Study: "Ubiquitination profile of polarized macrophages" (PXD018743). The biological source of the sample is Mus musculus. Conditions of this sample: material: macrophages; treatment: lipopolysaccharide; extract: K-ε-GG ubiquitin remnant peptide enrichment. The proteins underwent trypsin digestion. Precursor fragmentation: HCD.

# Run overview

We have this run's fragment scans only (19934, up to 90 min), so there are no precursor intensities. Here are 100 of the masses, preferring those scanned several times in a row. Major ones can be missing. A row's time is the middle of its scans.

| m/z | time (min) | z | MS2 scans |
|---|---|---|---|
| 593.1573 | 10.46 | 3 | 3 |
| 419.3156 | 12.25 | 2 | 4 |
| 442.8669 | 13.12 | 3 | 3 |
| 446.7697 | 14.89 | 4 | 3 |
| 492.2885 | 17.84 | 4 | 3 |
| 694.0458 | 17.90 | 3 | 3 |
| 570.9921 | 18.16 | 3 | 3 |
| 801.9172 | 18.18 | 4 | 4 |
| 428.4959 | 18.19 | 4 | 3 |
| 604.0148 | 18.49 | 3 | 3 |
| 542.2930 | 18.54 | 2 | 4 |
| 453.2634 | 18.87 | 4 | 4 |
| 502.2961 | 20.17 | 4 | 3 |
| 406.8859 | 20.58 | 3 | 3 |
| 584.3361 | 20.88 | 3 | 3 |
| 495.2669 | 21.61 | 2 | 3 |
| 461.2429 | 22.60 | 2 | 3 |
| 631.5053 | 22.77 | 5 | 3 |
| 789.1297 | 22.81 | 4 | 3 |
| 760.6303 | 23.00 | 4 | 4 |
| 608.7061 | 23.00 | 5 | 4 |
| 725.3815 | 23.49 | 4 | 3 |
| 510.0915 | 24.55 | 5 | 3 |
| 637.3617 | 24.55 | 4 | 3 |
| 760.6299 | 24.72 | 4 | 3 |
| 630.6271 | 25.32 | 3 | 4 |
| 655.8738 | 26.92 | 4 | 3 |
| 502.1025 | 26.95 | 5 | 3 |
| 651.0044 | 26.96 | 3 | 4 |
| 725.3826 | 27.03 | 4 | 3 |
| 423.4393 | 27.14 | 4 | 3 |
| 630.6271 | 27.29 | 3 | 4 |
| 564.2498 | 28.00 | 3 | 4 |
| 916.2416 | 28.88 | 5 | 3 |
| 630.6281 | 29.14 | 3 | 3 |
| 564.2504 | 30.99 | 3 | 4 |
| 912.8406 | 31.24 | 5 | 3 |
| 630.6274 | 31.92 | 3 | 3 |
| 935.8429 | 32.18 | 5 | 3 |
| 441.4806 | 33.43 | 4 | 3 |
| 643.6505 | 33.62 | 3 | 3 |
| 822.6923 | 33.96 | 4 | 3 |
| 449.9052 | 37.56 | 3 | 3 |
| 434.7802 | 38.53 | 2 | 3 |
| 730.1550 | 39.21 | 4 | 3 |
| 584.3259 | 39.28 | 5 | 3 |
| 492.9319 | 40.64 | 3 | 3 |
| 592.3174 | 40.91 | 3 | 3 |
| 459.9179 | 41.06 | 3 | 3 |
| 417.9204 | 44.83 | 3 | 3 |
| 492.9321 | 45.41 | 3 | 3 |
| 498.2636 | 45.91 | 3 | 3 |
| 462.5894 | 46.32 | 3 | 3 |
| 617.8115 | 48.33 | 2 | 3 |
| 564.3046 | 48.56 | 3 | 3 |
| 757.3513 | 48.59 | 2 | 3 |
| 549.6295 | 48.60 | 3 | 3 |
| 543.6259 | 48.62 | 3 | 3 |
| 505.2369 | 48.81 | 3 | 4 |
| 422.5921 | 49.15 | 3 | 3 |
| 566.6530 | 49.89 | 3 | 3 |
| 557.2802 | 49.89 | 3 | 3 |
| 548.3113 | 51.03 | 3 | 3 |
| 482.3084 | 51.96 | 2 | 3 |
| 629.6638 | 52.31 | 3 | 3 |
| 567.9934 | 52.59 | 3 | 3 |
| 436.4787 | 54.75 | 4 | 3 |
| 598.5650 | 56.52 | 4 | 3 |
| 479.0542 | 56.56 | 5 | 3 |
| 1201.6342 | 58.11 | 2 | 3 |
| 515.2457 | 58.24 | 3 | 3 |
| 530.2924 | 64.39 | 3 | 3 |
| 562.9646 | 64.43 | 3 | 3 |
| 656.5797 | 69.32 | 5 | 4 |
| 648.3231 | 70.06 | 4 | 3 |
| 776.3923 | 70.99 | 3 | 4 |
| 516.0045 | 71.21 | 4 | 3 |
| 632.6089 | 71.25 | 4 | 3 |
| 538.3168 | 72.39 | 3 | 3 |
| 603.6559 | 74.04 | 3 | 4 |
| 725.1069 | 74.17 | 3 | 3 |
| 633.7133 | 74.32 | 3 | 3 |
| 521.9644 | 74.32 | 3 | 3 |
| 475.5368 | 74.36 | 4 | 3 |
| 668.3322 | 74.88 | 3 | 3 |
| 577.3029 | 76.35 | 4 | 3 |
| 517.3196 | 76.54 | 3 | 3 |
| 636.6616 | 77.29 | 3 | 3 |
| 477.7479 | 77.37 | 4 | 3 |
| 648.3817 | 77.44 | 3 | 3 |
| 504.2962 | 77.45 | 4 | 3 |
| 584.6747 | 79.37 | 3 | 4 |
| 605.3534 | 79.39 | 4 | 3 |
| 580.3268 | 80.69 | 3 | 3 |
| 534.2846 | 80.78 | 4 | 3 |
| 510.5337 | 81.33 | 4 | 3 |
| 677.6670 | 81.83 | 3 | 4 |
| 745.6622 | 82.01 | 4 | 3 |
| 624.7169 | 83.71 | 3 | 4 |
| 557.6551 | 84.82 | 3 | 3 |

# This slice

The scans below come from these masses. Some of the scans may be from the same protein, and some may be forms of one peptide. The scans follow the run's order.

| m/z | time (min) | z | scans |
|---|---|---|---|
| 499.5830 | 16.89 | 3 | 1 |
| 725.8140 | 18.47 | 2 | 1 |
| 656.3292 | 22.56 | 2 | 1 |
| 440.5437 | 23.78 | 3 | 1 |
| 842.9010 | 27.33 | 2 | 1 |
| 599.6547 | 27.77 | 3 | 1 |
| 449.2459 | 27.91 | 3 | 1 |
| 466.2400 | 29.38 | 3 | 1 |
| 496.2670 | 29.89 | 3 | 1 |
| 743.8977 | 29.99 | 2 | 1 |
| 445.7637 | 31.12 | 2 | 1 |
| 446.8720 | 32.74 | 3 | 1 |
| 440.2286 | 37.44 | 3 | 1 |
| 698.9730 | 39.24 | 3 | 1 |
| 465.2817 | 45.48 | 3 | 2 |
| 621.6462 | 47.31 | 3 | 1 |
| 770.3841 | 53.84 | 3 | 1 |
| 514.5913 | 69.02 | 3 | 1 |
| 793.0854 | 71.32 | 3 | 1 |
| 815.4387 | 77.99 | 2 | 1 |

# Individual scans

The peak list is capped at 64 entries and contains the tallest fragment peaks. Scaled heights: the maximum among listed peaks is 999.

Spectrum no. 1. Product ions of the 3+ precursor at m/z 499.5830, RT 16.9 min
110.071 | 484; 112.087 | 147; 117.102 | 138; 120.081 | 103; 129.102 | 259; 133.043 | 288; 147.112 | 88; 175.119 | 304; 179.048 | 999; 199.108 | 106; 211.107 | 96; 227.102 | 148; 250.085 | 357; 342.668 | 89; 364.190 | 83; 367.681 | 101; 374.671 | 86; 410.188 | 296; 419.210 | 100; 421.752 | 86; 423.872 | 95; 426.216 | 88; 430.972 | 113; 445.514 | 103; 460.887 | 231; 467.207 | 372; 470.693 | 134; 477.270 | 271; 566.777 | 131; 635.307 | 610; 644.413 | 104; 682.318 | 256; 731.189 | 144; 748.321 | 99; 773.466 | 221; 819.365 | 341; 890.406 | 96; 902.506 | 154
Likeliest peptide: VQHK(gg)AHGFSSER
Confidence in the match: confident, 98%
From: TNFAIP3 interacting protein 3 (Tnip3, A0A1D5RMN0)
Marked peaks:
175.119	y1 +R
682.318	y6
819.365	y7 +H
410.188	y7^2
890.406	y8 +A
566.777	y9^2 +K(gg)
635.307	y10^2 +H
423.872	y10^3
211.107	b2-NH3
110.071	immonium H
112.087	immonium R-NH3
120.081	immonium F

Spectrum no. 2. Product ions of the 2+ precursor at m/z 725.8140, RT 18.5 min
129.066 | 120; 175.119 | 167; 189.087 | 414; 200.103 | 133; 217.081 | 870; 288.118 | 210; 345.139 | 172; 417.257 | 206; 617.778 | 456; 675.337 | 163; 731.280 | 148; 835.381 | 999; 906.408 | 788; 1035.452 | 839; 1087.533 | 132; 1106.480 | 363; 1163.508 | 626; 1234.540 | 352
Likeliest peptide: SEAGAEAC(cam)EEK(gg)R
Confidence in the match: confident, 99%
From: Centromere protein H (Cenph, Q9QYM8)
Marked peaks:
175.119	y1 +R
417.257	y2 +K(gg)
675.337	y4 +EE
835.381	y5 +C(cam)
906.408	y6 +A
1035.452	y7 +E
1106.480	y8 +A
1163.508	y9 +G
1234.540	y10 +A
617.778	y10^2
217.081	b2 +SE
288.118	b3 +A
345.139	b4 +G
189.087	a2
129.066	internal-AG
200.103	internal-AGA

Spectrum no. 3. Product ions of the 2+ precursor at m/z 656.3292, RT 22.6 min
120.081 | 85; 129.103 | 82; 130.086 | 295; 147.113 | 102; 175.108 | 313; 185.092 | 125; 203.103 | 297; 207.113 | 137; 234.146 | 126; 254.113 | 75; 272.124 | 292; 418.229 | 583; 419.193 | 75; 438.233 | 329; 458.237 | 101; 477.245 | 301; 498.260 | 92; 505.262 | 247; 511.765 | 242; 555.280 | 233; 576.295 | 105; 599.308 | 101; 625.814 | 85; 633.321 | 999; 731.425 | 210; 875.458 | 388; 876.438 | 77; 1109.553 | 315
Likeliest peptide: TTSFK(gg)GASPSSK
Confidence in the match: confident, 99%
From: BTB/POZ domain-containing adapter for CUL3-mediated RhoA degradation protein 3 (Kctd10, Q922M3)
Marked peaks:
147.113	y1 +K
234.146	y2 +S
418.229	y4 +PS
505.262	y5 +S
576.295	y6 +A
633.321	y7 +G
875.458	y8 +K(gg)
438.233	y8^2
511.765	y9^2 +F
1109.553	y10 +S
555.280	y10^2
203.103	b2 +TT
129.103	y1-H2O
130.086	y1-NH3
185.092	b2-H2O
272.124	b3-H2O
419.193	b4-H2O
175.108	a2
458.237	internal-K(gg)GAS
477.245	internal-SFK(gg)
120.081	immonium F

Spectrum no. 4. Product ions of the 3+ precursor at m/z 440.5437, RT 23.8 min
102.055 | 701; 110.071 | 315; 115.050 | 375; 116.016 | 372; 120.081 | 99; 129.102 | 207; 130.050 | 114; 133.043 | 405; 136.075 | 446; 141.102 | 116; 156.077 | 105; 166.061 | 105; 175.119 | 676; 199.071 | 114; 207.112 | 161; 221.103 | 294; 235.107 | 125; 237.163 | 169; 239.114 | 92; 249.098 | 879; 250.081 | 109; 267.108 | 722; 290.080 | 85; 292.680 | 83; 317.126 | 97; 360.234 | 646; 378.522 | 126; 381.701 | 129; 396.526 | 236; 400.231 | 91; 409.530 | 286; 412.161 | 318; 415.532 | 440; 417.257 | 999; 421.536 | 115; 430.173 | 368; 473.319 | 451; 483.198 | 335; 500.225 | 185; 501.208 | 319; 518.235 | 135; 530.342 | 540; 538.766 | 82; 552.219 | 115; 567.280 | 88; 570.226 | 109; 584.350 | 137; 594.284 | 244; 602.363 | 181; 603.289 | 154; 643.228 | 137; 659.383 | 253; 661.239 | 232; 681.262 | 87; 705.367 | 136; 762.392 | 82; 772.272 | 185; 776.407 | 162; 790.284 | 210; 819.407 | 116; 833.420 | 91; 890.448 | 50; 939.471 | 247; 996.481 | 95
Likeliest peptide: EHYAC(cam)EIK(gg)R
Confidence in the match: confident, 99%
From: TNFAIP3 interacting protein 3 (Tnip3, A0A1D5RMN0)
Marked peaks:
175.119	y1 +R
417.257	y2 +K(gg)
530.342	y3 +I
659.383	y4 +E
819.407	y5 +C(cam)
890.448	y6 +A
267.108	b2 +EH
430.173	b3 +Y
501.208	b4 +A
661.239	b5 +C(cam)
790.284	b6 +E
400.231	y2-NH3
249.098	b2-H2O
412.161	b3-H2O
483.198	b4-H2O
643.228	b5-H2O
772.272	b6-H2O
102.055	a1
239.114	a2
207.112	internal-YA-CO
235.107	internal-YA
290.080	internal-C(cam)E
110.071	immonium H
133.043	immonium C(cam)
136.075	immonium Y

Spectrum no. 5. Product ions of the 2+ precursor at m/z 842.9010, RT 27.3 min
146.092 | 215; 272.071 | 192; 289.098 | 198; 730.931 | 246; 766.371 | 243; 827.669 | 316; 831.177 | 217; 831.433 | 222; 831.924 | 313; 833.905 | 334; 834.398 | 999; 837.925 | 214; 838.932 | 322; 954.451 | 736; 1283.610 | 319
Likeliest peptide: QC(cam)ISK(gg)STGQEYAAK
Confidence in the match: fairly confident, 90%
From: Serine/threonine-protein kinase 17B (Stk17b, Q8BG48)
Marked peaks:
766.371	y7
954.451	y9 +ST
1283.610	y11 +SK(gg)
289.098	b2 +QC(cam)
272.071	b2-NH3
833.905	prec-H2O^2
834.398	prec-NH3^2

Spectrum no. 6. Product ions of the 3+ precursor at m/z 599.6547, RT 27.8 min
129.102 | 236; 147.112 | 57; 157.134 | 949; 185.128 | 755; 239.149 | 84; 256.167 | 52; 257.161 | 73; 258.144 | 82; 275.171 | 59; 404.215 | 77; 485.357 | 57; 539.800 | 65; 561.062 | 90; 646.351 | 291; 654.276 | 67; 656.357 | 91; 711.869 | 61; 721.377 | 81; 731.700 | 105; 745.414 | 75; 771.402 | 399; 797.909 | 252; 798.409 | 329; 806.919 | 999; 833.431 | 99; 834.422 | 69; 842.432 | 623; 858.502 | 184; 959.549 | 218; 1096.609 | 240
Likeliest peptide: LAATENTHTLVK(gg)EQK
Confidence in the match: confident, 99%
From: TNFAIP3 interacting protein 3 (Tnip3, A0A1D5RMN0)
Marked peaks:
147.112	y1 +K
275.171	y2 +Q
404.215	y3 +E
646.351	y4 +K(gg)
745.414	y5 +V
858.502	y6 +L
959.549	y7 +T
1096.609	y8 +H
656.357	y10^2 +NT
771.402	y12^2 +TE
806.919	y13^2 +A
842.432	y14^2 +A
185.128	b2 +LA
256.167	b3 +A
129.102	y1-H2O
257.161	y2-H2O
258.144	y2-NH3
539.800	y8-H2O^2
711.869	y11-H2O^2
797.909	y13-H2O^2
798.409	y13-NH3^2
833.431	y14-H2O^2
157.134	a2

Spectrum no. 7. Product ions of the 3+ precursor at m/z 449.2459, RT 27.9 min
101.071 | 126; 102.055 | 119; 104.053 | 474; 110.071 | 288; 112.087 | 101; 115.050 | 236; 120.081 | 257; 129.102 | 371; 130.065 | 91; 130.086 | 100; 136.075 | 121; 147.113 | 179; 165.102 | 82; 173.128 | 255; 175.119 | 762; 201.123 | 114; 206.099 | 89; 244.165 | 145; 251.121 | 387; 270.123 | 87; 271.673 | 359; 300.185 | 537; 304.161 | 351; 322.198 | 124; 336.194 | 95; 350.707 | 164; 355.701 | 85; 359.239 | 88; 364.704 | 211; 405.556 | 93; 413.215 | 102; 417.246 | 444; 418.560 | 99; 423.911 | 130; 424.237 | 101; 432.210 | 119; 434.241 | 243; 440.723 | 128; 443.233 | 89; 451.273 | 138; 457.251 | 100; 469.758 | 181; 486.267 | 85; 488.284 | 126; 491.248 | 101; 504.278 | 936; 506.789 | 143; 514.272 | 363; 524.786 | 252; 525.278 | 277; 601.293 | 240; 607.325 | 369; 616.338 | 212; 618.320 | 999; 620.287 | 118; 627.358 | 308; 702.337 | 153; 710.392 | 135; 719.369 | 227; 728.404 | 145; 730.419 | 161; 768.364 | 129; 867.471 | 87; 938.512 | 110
Likeliest peptide: RK(gg)DLTNSLER
Confidence in the match: confident, 99%
From: TNFAIP3 interacting protein 3 (Tnip3, A0A1D5RMN0)
Marked peaks:
175.119	y1 +R
304.161	y2 +E
417.246	y3 +L
504.278	y4 +S
618.320	y5 +N
719.369	y6 +T
514.272	b3 +RK(gg)D
627.358	b4 +L
728.404	b5 +T
364.704	b5^2
486.267	y4-H2O
601.293	y5-NH3
702.337	y6-NH3
710.392	b5-H2O
355.701	b5-H2O^2
413.215	b6-NH3^2
173.128	internal-SL-CO
201.123	internal-SL
102.055	immonium E
112.087	immonium R-NH3

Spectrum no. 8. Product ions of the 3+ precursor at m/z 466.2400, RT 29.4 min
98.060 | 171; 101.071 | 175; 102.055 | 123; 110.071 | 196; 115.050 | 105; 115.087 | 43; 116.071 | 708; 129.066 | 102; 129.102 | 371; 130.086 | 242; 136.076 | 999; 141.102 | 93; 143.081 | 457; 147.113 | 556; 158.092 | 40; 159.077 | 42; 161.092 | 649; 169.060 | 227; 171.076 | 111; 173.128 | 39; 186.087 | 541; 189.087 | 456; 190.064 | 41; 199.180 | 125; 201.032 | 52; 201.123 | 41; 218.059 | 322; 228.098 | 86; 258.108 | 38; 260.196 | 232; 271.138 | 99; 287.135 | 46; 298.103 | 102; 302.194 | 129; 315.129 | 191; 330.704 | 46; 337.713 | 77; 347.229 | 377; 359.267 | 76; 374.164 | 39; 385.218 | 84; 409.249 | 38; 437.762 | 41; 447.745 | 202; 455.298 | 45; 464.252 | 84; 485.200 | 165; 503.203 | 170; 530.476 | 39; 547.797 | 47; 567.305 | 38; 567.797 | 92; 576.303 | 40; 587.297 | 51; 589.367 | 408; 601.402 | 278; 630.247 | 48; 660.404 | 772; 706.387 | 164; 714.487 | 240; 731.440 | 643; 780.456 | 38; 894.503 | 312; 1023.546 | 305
Likeliest peptide: STGQEYAAK(gg)SLK
Confidence in the match: confident, 99%
From: Serine/threonine-protein kinase 17B (Stk17b, Q8BG48)
Marked peaks:
147.113	y1 +K
260.196	y2 +L
347.229	y3 +S
589.367	y4 +K(gg)
660.404	y5 +A
330.704	y5^2
731.440	y6 +A
894.503	y7 +Y
1023.546	y8 +E
576.303	y9^2 +Q
189.087	b2 +ST
374.164	b4 +GQ
129.102	y1-H2O
130.086	y1-NH3
567.305	y9-H2O^2
567.797	y9-NH3^2
171.076	b2-H2O
228.098	b3-H2O
485.200	b5-H2O
161.092	a2
115.087	internal-AA-CO
143.081	internal-AA
158.092	internal-GQ-CO
159.077	internal-TG
173.128	internal-SL-CO
186.087	internal-GQ
201.123	internal-SL
258.108	internal-QE
287.135	internal-TGQ
315.129	internal-GQE
385.218	internal-AAK(gg)
101.071	immonium Q
102.055	immonium E
136.076	immonium Y

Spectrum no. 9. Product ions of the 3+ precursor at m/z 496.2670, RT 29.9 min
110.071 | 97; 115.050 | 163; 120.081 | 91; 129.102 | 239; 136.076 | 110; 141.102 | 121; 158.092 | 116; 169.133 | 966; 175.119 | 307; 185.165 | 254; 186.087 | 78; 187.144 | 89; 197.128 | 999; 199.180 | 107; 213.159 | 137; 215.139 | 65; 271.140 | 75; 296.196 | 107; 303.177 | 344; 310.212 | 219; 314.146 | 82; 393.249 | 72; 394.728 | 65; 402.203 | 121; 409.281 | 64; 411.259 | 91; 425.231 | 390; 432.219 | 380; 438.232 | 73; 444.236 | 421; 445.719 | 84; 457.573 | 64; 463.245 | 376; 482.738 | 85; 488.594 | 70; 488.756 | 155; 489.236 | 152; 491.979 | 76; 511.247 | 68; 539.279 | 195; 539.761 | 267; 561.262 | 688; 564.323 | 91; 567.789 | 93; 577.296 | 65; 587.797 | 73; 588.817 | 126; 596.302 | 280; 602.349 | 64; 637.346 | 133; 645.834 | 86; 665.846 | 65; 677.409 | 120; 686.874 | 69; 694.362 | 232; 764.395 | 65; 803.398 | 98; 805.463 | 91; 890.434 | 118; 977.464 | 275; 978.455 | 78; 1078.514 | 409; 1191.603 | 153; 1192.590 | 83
Likeliest peptide: VPVITSSK(gg)EEQR
Confidence in the match: confident, 99%
From: BTB/POZ domain-containing adapter for CUL3-mediated RhoA degradation protein 3 (Kctd10, Q922M3)
Marked peaks:
175.119	y1 +R
303.177	y2 +Q
432.219	y3 +E
561.262	y4 +E
803.398	y5 +K(gg)
402.203	y5^2
890.434	y6 +S
445.719	y6^2
977.464	y7 +S
489.236	y7^2
1078.514	y8 +T
539.761	y8^2
1191.603	y9 +I
596.302	y9^2
645.834	y10^2 +V
694.362	y11^2 +P
463.245	y11^3
197.128	b2 +VP
296.196	b3 +V
409.281	b4 +I
158.092	y1-NH3
169.133	a2
185.165	internal-VI-CO
187.144	internal-IT-CO
213.159	internal-VI
215.139	internal-IT
310.212	internal-PVI
411.259	internal-PVIT

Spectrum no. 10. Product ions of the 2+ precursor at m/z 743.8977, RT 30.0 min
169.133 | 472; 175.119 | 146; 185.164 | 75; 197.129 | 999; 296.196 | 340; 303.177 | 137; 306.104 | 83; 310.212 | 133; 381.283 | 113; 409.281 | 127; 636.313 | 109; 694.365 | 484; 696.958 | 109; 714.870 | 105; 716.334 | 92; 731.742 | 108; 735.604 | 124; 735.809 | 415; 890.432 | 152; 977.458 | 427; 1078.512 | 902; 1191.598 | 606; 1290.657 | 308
Same neutral mass as scan 9, at another charge and at about the same time. The peaks in common include scan 9's b4, y1, y2, y6, y7, y8, y9 and y11^2.
Likeliest peptide: VPVITSSK(gg)EEQR
Confidence in the match: confident, 99%
From: BTB/POZ domain-containing adapter for CUL3-mediated RhoA degradation protein 3 (Kctd10, Q922M3)
Marked peaks:
175.119	y1 +R
303.177	y2 +Q
890.432	y6
977.458	y7 +S
1078.512	y8 +T
1191.598	y9 +I
1290.657	y10 +V
694.365	y11^2 +P
197.129	b2 +VP
296.196	b3 +V
409.281	b4 +I
169.133	a2
381.283	a4
310.212	internal-PVI

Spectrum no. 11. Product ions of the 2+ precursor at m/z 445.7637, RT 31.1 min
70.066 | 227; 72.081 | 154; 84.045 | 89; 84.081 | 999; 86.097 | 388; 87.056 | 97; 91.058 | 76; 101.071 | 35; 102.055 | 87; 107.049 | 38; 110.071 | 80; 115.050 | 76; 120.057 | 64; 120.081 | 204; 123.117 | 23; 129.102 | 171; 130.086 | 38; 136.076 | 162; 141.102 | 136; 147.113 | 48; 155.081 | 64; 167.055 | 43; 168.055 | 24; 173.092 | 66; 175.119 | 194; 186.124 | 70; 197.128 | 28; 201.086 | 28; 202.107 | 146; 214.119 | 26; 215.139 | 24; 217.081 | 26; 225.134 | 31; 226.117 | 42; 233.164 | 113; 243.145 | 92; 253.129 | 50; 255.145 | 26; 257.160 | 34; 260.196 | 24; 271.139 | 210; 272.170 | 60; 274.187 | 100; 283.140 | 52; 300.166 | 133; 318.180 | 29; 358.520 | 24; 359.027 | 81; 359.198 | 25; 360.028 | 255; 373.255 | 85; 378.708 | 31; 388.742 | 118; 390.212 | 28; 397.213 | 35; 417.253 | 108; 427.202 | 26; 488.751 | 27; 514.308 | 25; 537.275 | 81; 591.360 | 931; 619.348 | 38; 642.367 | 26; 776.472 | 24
Likeliest peptide: GK(gg)FAVVR
Confidence in the match: leaning, 75%
From: Serine/threonine-protein kinase 17B (Stk17b, Q8BG48), if the peptide is right
Marked peaks:
175.119	y1 +R
274.187	y2 +V
373.255	y3 +V
591.360	y5 +FA
417.253	y6^2 +K(gg)
300.166	b2 +GK(gg)
257.160	y2-NH3
283.140	b2-NH3
272.170	a2
318.180	internal-FAV
72.081	immonium V
120.081	immonium F

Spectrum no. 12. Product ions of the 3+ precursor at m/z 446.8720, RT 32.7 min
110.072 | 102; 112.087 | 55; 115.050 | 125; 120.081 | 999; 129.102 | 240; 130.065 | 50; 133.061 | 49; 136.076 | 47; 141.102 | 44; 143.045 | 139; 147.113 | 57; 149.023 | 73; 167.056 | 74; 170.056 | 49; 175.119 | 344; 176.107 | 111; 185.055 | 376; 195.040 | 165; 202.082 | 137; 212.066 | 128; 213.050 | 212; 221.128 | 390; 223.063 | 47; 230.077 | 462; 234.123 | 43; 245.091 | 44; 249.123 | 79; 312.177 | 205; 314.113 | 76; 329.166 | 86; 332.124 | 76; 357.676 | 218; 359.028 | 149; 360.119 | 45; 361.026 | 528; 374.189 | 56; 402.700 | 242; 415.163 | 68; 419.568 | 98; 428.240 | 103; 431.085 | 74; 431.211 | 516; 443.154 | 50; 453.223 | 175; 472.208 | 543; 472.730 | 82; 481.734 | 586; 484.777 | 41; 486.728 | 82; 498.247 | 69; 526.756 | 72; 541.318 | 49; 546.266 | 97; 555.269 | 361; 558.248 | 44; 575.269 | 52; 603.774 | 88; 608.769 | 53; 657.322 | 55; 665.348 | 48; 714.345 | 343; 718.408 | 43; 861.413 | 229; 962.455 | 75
Likeliest peptide: DNFTFK(gg)C(cam)HR
Confidence in the match: confident, 99%
From: mRNA export factor (Rae1, Q8C570)
Marked peaks:
175.119	y1 +R
312.177	y2 +H
472.208	y3 +C(cam)
714.345	y4 +K(gg)
357.676	y4^2
861.413	y5 +F
431.211	y5^2
962.455	y6 +T
481.734	y6^2
555.269	y7^2 +F
230.077	b2 +DN
472.730	y6-H2O^2
546.266	y7-H2O^2
603.774	y8-NH3^2
212.066	b2-H2O
213.050	b2-NH3
360.119	b3-NH3
202.082	a2
221.128	internal-FT-CO
249.123	internal-FT
110.072	immonium H
112.087	immonium R-NH3
120.081	immonium F

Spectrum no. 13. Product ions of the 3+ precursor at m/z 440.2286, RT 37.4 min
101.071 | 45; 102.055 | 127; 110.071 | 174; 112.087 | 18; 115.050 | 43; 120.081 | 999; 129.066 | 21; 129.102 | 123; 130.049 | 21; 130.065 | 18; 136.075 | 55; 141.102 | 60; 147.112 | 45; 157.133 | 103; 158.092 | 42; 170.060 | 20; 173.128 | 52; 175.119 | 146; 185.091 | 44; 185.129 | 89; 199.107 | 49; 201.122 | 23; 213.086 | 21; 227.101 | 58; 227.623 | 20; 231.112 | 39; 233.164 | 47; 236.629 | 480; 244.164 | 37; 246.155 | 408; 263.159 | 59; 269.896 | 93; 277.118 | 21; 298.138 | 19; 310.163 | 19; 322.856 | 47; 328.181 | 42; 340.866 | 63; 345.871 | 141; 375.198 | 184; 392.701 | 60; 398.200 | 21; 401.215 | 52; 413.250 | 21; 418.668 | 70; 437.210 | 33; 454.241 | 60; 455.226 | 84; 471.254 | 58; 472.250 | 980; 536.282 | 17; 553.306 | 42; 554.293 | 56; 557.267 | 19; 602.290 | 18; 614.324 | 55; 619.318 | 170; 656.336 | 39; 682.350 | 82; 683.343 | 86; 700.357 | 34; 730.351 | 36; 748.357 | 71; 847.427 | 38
Likeliest peptide: QTK(gg)VEFPEAR
Confidence in the match: confident, 99%
From: BTB/POZ domain-containing adapter for CUL3-mediated RhoA degradation protein 3 (Kctd10, Q922M3) (or a close relative)
Marked peaks:
175.119	y1 +R
246.155	y2 +A
375.198	y3 +E
619.318	y5 +FP
310.163	y5^2
748.357	y6 +E
472.250	b3 +QTK(gg)
236.629	b3^2
700.357	b5 +VE
847.427	b6 +F
158.092	y1-NH3
602.290	y5-NH3
730.351	y6-H2O
536.282	y8-H2O^2
213.086	b2-NH3
454.241	b3-H2O
455.226	b3-NH3
227.623	b3-H2O^2
553.306	b4-H2O
554.293	b4-NH3
682.350	b5-H2O
101.071	a1
199.107	internal-PE-CO
227.101	internal-PE
277.118	internal-EF
298.138	internal-PEA
471.254	internal-K(gg)VE
102.055	immonium E
112.087	immonium R-NH3
120.081	immonium F

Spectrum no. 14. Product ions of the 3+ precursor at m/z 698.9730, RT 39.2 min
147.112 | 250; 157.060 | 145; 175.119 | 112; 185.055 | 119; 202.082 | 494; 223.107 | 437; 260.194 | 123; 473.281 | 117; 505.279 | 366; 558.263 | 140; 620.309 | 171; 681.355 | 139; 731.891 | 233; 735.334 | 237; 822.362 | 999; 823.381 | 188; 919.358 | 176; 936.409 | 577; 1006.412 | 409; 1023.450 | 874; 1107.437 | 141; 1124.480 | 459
Likeliest peptide: SNNK(gg)YSYTSNSDDNMLK
Confidence in the match: confident, 99%
From: BTB/POZ domain-containing adapter for CUL3-mediated RhoA degradation protein 3 (Kctd10, Q922M3)
Marked peaks:
147.112	y1 +K
260.194	y2 +L
505.279	y4 +NM
620.309	y5 +D
735.334	y6 +D
822.362	y7 +S
936.409	y8 +N
1023.450	y9 +S
1124.480	y10 +T
202.082	b2 +SN
558.263	b4 +NK(gg)
1006.412	y9-NH3
185.055	b2-NH3

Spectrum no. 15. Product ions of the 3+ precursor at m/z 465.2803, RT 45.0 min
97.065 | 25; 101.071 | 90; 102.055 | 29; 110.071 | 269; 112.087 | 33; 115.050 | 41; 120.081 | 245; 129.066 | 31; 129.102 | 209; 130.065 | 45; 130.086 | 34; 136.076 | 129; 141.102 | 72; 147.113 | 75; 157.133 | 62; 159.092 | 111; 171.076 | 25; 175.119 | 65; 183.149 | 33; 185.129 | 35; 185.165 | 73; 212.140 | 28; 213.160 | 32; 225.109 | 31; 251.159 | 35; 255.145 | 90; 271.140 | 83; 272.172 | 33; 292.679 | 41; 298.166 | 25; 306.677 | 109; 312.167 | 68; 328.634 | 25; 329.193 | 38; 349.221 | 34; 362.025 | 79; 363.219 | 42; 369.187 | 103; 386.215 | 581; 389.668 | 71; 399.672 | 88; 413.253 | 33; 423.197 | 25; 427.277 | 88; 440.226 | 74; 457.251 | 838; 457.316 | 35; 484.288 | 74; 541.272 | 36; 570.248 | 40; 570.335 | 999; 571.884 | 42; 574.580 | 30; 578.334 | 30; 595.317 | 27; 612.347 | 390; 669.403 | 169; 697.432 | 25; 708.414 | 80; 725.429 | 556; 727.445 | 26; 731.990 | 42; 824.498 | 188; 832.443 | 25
Likeliest peptide: VK(gg)AAQLVLAGGPR
Confidence in the match: confident, 99%
From: SH2B adapter protein 2 (Sh2b2, Q9JID9)
Marked peaks:
175.119	y1 +R
272.172	y2 +P
329.193	y3 +G
386.215	y4 +G
457.251	y5 +A
570.335	y6 +L
669.403	y7 +V
413.253	b3 +VK(gg)A
484.288	b4 +A
612.347	b5 +Q
306.677	b5^2
725.429	b6 +L
363.219	b6^2
824.498	b7 +V
255.145	y2-NH3
312.167	y3-NH3
369.187	y4-NH3
440.226	y5-NH3
595.317	b5-NH3
298.166	b5-NH3^2
697.432	a6
115.050	internal-GG
129.066	internal-AG
157.133	internal-LA-CO
185.129	internal-LA
185.165	internal-LV-CO
213.160	internal-LV
271.140	internal-AAQ
101.071	immonium Q
112.087	immonium R-NH3

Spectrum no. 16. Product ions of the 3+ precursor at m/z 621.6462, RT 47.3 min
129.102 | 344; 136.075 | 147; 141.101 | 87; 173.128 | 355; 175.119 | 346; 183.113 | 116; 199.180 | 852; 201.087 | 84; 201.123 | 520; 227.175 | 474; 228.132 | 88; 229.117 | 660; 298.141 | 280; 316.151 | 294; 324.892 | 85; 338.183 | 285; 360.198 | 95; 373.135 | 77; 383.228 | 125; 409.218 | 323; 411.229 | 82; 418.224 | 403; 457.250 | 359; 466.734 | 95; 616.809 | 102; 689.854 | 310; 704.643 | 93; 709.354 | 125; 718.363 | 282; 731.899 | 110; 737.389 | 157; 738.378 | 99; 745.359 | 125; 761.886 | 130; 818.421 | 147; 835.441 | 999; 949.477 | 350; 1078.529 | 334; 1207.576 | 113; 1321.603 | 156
Likeliest peptide: IDSLLNEENPSK(gg)AYR
Confidence in the match: confident, 99%
From: Lipoprotein lipase (Lpl, P11152)
Marked peaks:
175.119	y1 +R
338.183	y2 +Y
409.218	y3 +A
738.378	y5 +SK(gg)
835.441	y6 +P
418.224	y6^2
949.477	y7 +N
1078.529	y8 +E
1207.576	y9 +E
1321.603	y10 +N
229.117	b2 +ID
316.151	b3 +S
818.421	y6-NH3
466.734	y7-NH3^2
298.141	b3-H2O
411.229	b4-H2O
201.123	a2
199.180	internal-LL-CO
227.175	internal-LL
228.132	internal-LN
373.135	internal-NEE
136.075	immonium Y

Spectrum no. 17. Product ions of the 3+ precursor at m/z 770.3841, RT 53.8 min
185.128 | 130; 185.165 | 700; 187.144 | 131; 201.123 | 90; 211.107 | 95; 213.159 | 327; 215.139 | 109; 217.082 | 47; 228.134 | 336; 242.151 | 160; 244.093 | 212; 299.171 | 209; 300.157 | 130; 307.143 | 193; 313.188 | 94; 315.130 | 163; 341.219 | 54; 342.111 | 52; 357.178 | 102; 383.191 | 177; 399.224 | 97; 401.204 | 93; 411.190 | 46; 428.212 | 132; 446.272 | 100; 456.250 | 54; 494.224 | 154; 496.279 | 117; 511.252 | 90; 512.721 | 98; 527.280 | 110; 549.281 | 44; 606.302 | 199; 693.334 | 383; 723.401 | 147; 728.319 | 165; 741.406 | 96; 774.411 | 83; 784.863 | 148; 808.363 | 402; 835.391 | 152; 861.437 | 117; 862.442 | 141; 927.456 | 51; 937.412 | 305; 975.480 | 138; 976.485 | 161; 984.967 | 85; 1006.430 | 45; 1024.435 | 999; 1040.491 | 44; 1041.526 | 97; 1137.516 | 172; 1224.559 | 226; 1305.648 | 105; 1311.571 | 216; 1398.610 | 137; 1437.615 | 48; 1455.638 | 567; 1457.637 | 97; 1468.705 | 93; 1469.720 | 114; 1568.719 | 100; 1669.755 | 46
Likeliest peptide: VLQDALTIGSSSLSEDSGK(gg)C(cam)K
Confidence in the match: confident, 99%
From: TNFAIP3 interacting protein 3 (Tnip3, A0A1D5RMN0)
Marked peaks:
307.143	y2 +C(cam)K
549.281	y3 +K(gg)
606.302	y4 +G
693.334	y5 +S
808.363	y6 +D
937.412	y7 +E
1024.435	y8 +S
512.721	y8^2
1137.516	y9 +L
1224.559	y10 +S
1311.571	y11 +S
1398.610	y12 +S
1455.638	y13 +G
728.319	y13^2
1568.719	y14 +I
784.863	y14^2
1669.755	y15 +T
835.391	y15^2
927.456	y17^2 +AL
984.967	y18^2 +D
213.159	b2 +VL
341.219	b3 +Q
456.250	b4 +D
527.280	b5 +A
741.406	b7 +LT
1006.430	y8-H2O
1437.615	y13-H2O
1040.491	y19-NH3^2
723.401	b7-H2O
185.165	a2
185.128	internal-AL
187.144	internal-LT-CO
201.123	internal-SL
215.139	internal-LT
217.082	internal-SE
242.151	internal-LQ
244.093	internal-QD
300.157	internal-DAL
315.130	internal-QDA
357.178	internal-LQD
401.204	internal-DALT
428.212	internal-LQDA

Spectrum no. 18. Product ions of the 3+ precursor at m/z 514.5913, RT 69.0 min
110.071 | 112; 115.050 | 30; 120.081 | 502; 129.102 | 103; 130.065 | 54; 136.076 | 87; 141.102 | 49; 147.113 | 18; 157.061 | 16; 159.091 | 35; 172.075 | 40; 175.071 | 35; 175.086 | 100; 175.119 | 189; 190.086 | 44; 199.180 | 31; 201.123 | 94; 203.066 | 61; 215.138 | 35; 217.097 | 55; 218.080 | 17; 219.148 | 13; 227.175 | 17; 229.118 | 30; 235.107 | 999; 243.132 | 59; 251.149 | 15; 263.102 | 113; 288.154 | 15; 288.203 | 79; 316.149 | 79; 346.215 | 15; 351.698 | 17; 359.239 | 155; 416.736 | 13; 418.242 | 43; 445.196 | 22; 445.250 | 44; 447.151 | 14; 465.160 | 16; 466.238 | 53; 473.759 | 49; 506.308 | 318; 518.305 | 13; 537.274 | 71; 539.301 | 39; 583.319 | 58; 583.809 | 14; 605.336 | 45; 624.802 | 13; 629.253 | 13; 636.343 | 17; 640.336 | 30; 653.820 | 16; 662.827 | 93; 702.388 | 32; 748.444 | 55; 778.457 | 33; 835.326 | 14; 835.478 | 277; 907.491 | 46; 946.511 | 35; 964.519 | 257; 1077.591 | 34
Likeliest peptide: DFSDIESK(gg)FALR
Confidence in the match: confident, 99%
From: Lipoprotein lipase (Lpl, P11152)
Marked peaks:
175.119	y1 +R
288.203	y2 +L
359.239	y3 +A
506.308	y4 +F
748.444	y5 +K(gg)
835.478	y6 +S
418.242	y6^2
964.519	y7 +E
539.301	y8^2 +I
640.336	y10^2 +SD
263.102	b2 +DF
465.160	b4 +SD
946.511	y7-H2O
473.759	y7-H2O^2
447.151	b4-H2O
235.107	a2
175.071	internal-SD-CO
201.123	internal-DI-CO
203.066	internal-SD
215.138	internal-IE-CO
229.118	internal-DI
243.132	internal-IE
316.149	internal-SDI
120.081	immonium F

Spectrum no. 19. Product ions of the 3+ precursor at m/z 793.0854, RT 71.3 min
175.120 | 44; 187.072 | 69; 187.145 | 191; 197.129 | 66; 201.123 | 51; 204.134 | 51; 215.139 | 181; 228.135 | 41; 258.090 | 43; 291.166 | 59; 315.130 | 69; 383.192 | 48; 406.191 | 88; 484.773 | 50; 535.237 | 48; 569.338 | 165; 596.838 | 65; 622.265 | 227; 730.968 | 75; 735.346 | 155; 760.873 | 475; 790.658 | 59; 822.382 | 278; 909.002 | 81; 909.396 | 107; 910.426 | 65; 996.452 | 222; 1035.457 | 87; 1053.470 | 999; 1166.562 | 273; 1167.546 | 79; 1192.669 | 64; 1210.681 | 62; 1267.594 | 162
Likeliest peptide: LNK(gg)VLQDALTIGSSSLSEDSGK via the M+1 peak
Confidence in the match: fairly confident, 90%
From: TNFAIP3 interacting protein 3 (Tnip3, A0A1D5RMN0)
Marked peaks:
204.134	y2 +GK
291.166	y3 +S
406.191	y4 +D
535.237	y5 +E
622.265	y6 +S
735.346	y7 +L
822.382	y8 +S
996.452	y10 +SS
1053.470	y11 +G
1166.562	y12 +I
1267.594	y13 +T
228.135	b2 +LN
569.338	b4 +K(gg)V
1210.681	b10
1035.457	y11-H2O
1192.669	b10-H2O
596.838	b10-H2O^2
187.072	internal-DA
187.145	internal-LT-CO
197.129	internal-LT-H2O
201.123	internal-SL
215.139	internal-LT
315.130	internal-QDA

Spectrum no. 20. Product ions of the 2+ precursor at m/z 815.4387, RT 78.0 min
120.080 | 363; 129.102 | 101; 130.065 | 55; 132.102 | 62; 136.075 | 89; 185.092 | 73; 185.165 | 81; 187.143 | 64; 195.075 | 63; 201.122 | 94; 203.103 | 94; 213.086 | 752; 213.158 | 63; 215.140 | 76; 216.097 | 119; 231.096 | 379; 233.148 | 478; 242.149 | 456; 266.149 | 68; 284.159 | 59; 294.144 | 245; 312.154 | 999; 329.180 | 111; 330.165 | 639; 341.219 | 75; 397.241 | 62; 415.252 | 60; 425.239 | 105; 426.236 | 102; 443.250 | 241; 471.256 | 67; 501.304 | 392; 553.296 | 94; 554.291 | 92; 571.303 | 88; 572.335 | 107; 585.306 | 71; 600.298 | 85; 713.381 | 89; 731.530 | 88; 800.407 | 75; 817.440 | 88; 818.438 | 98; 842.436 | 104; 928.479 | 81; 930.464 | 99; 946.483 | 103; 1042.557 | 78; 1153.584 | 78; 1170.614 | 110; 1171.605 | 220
Likeliest peptide: ETVLQLEK(gg)DLNTL
Confidence in the match: confident, 99%
From: Centromere protein H (Cenph, Q9QYM8)
Marked peaks:
132.102	y1 +L
233.148	y2 +T
817.440	y6
946.483	y7 +E
231.096	b2 +ET
330.165	b3 +V
443.250	b4 +L
571.303	b5 +Q
1170.614	b9
215.140	y2-H2O
329.180	y3-H2O
800.407	y6-NH3
928.479	y7-H2O
585.306	y9-H2O^2
213.086	b2-H2O
312.154	b3-H2O
425.239	b4-H2O
553.296	b5-H2O
1153.584	b9-NH3
203.103	a2
415.252	a4
185.165	internal-VL-CO
201.122	internal-TV
213.158	internal-VL
216.097	internal-NT
242.149	internal-LQ
341.219	internal-VLQ
471.256	internal-K(gg)DL
600.298	internal-LEK(gg)D

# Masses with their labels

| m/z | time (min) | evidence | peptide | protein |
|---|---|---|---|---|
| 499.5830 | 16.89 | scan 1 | VQHK(gg)AHGFSSER | Tnip3 |
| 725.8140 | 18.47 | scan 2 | SEAGAEAC(cam)EEK(gg)R | Cenph |
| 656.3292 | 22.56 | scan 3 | TTSFK(gg)GASPSSK | Kctd10 |
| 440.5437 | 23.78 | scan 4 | EHYAC(cam)EIK(gg)R | Tnip3 |
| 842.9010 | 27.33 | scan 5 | QC(cam)ISK(gg)STGQEYAAK | Stk17b |
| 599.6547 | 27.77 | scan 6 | LAATENTHTLVK(gg)EQK | Tnip3 |
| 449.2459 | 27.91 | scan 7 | RK(gg)DLTNSLER | Tnip3 |
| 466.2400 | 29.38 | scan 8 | STGQEYAAK(gg)SLK | Stk17b |
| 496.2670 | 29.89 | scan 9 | VPVITSSK(gg)EEQR | Kctd10 |
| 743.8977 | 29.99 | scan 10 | VPVITSSK(gg)EEQR | Kctd10 |
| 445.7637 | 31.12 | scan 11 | GK(gg)FAVVR (uncertain) | Stk17b, if the peptide is right |
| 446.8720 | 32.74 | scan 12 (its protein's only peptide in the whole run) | DNFTFK(gg)C(cam)HR | Rae1 (rests on one peptide) |
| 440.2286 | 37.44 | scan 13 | QTK(gg)VEFPEAR | Kctd10 (or a close relative) |
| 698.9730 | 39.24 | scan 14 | SNNK(gg)YSYTSNSDDNMLK | Kctd10 |
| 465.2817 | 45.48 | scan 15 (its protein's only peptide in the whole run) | VK(gg)AAQLVLAGGPR | Sh2b2 (rests on one peptide) |
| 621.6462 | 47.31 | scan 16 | IDSLLNEENPSK(gg)AYR | Lpl |
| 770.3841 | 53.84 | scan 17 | VLQDALTIGSSSLSEDSGK(gg)C(cam)K | Tnip3 |
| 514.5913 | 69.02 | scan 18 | DFSDIESK(gg)FALR | Lpl |
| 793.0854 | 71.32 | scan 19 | LNK(gg)VLQDALTIGSSSLSEDSGK via the M+1 peak | Tnip3 |
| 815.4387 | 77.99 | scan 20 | ETVLQLEK(gg)DLNTL | Cenph |

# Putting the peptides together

- Scans 1, 4, 6, 7, 17 and 19: 6 peptides of TNFAIP3 interacting protein 3 (Tnip3, A0A1D5RMN0). These scans cover residues 92-101, 142-156, 199-231 and 264-275 of its 279 residues.
- Scans 2 and 20: 2 peptides of Centromere protein H (Cenph, Q9QYM8). These scans cover residues 9-20 and 229-241 of its 241 residues.
- Scans 3, 9, 10, 13 and 14: 4 peptides of BTB/POZ domain-containing adapter for CUL3-mediated RhoA degradation protein 3 (Kctd10, Q922M3). These scans cover residues 21-32, 140-151, 168-184 and 239-248 of its 315 residues. 1 of the peptides could also come from a close relative.
- Scans 5 and 8: 2 peptides of Serine/threonine-protein kinase 17B (Stk17b, Q8BG48). These scans cover residues 49-65 of its 372 residues. Scan 11 may belong here too.
- Scans 16 and 18: 2 peptides of Lipoprotein lipase (Lpl, P11152). These scans cover residues 33-44 and 276-290 of its 474 residues.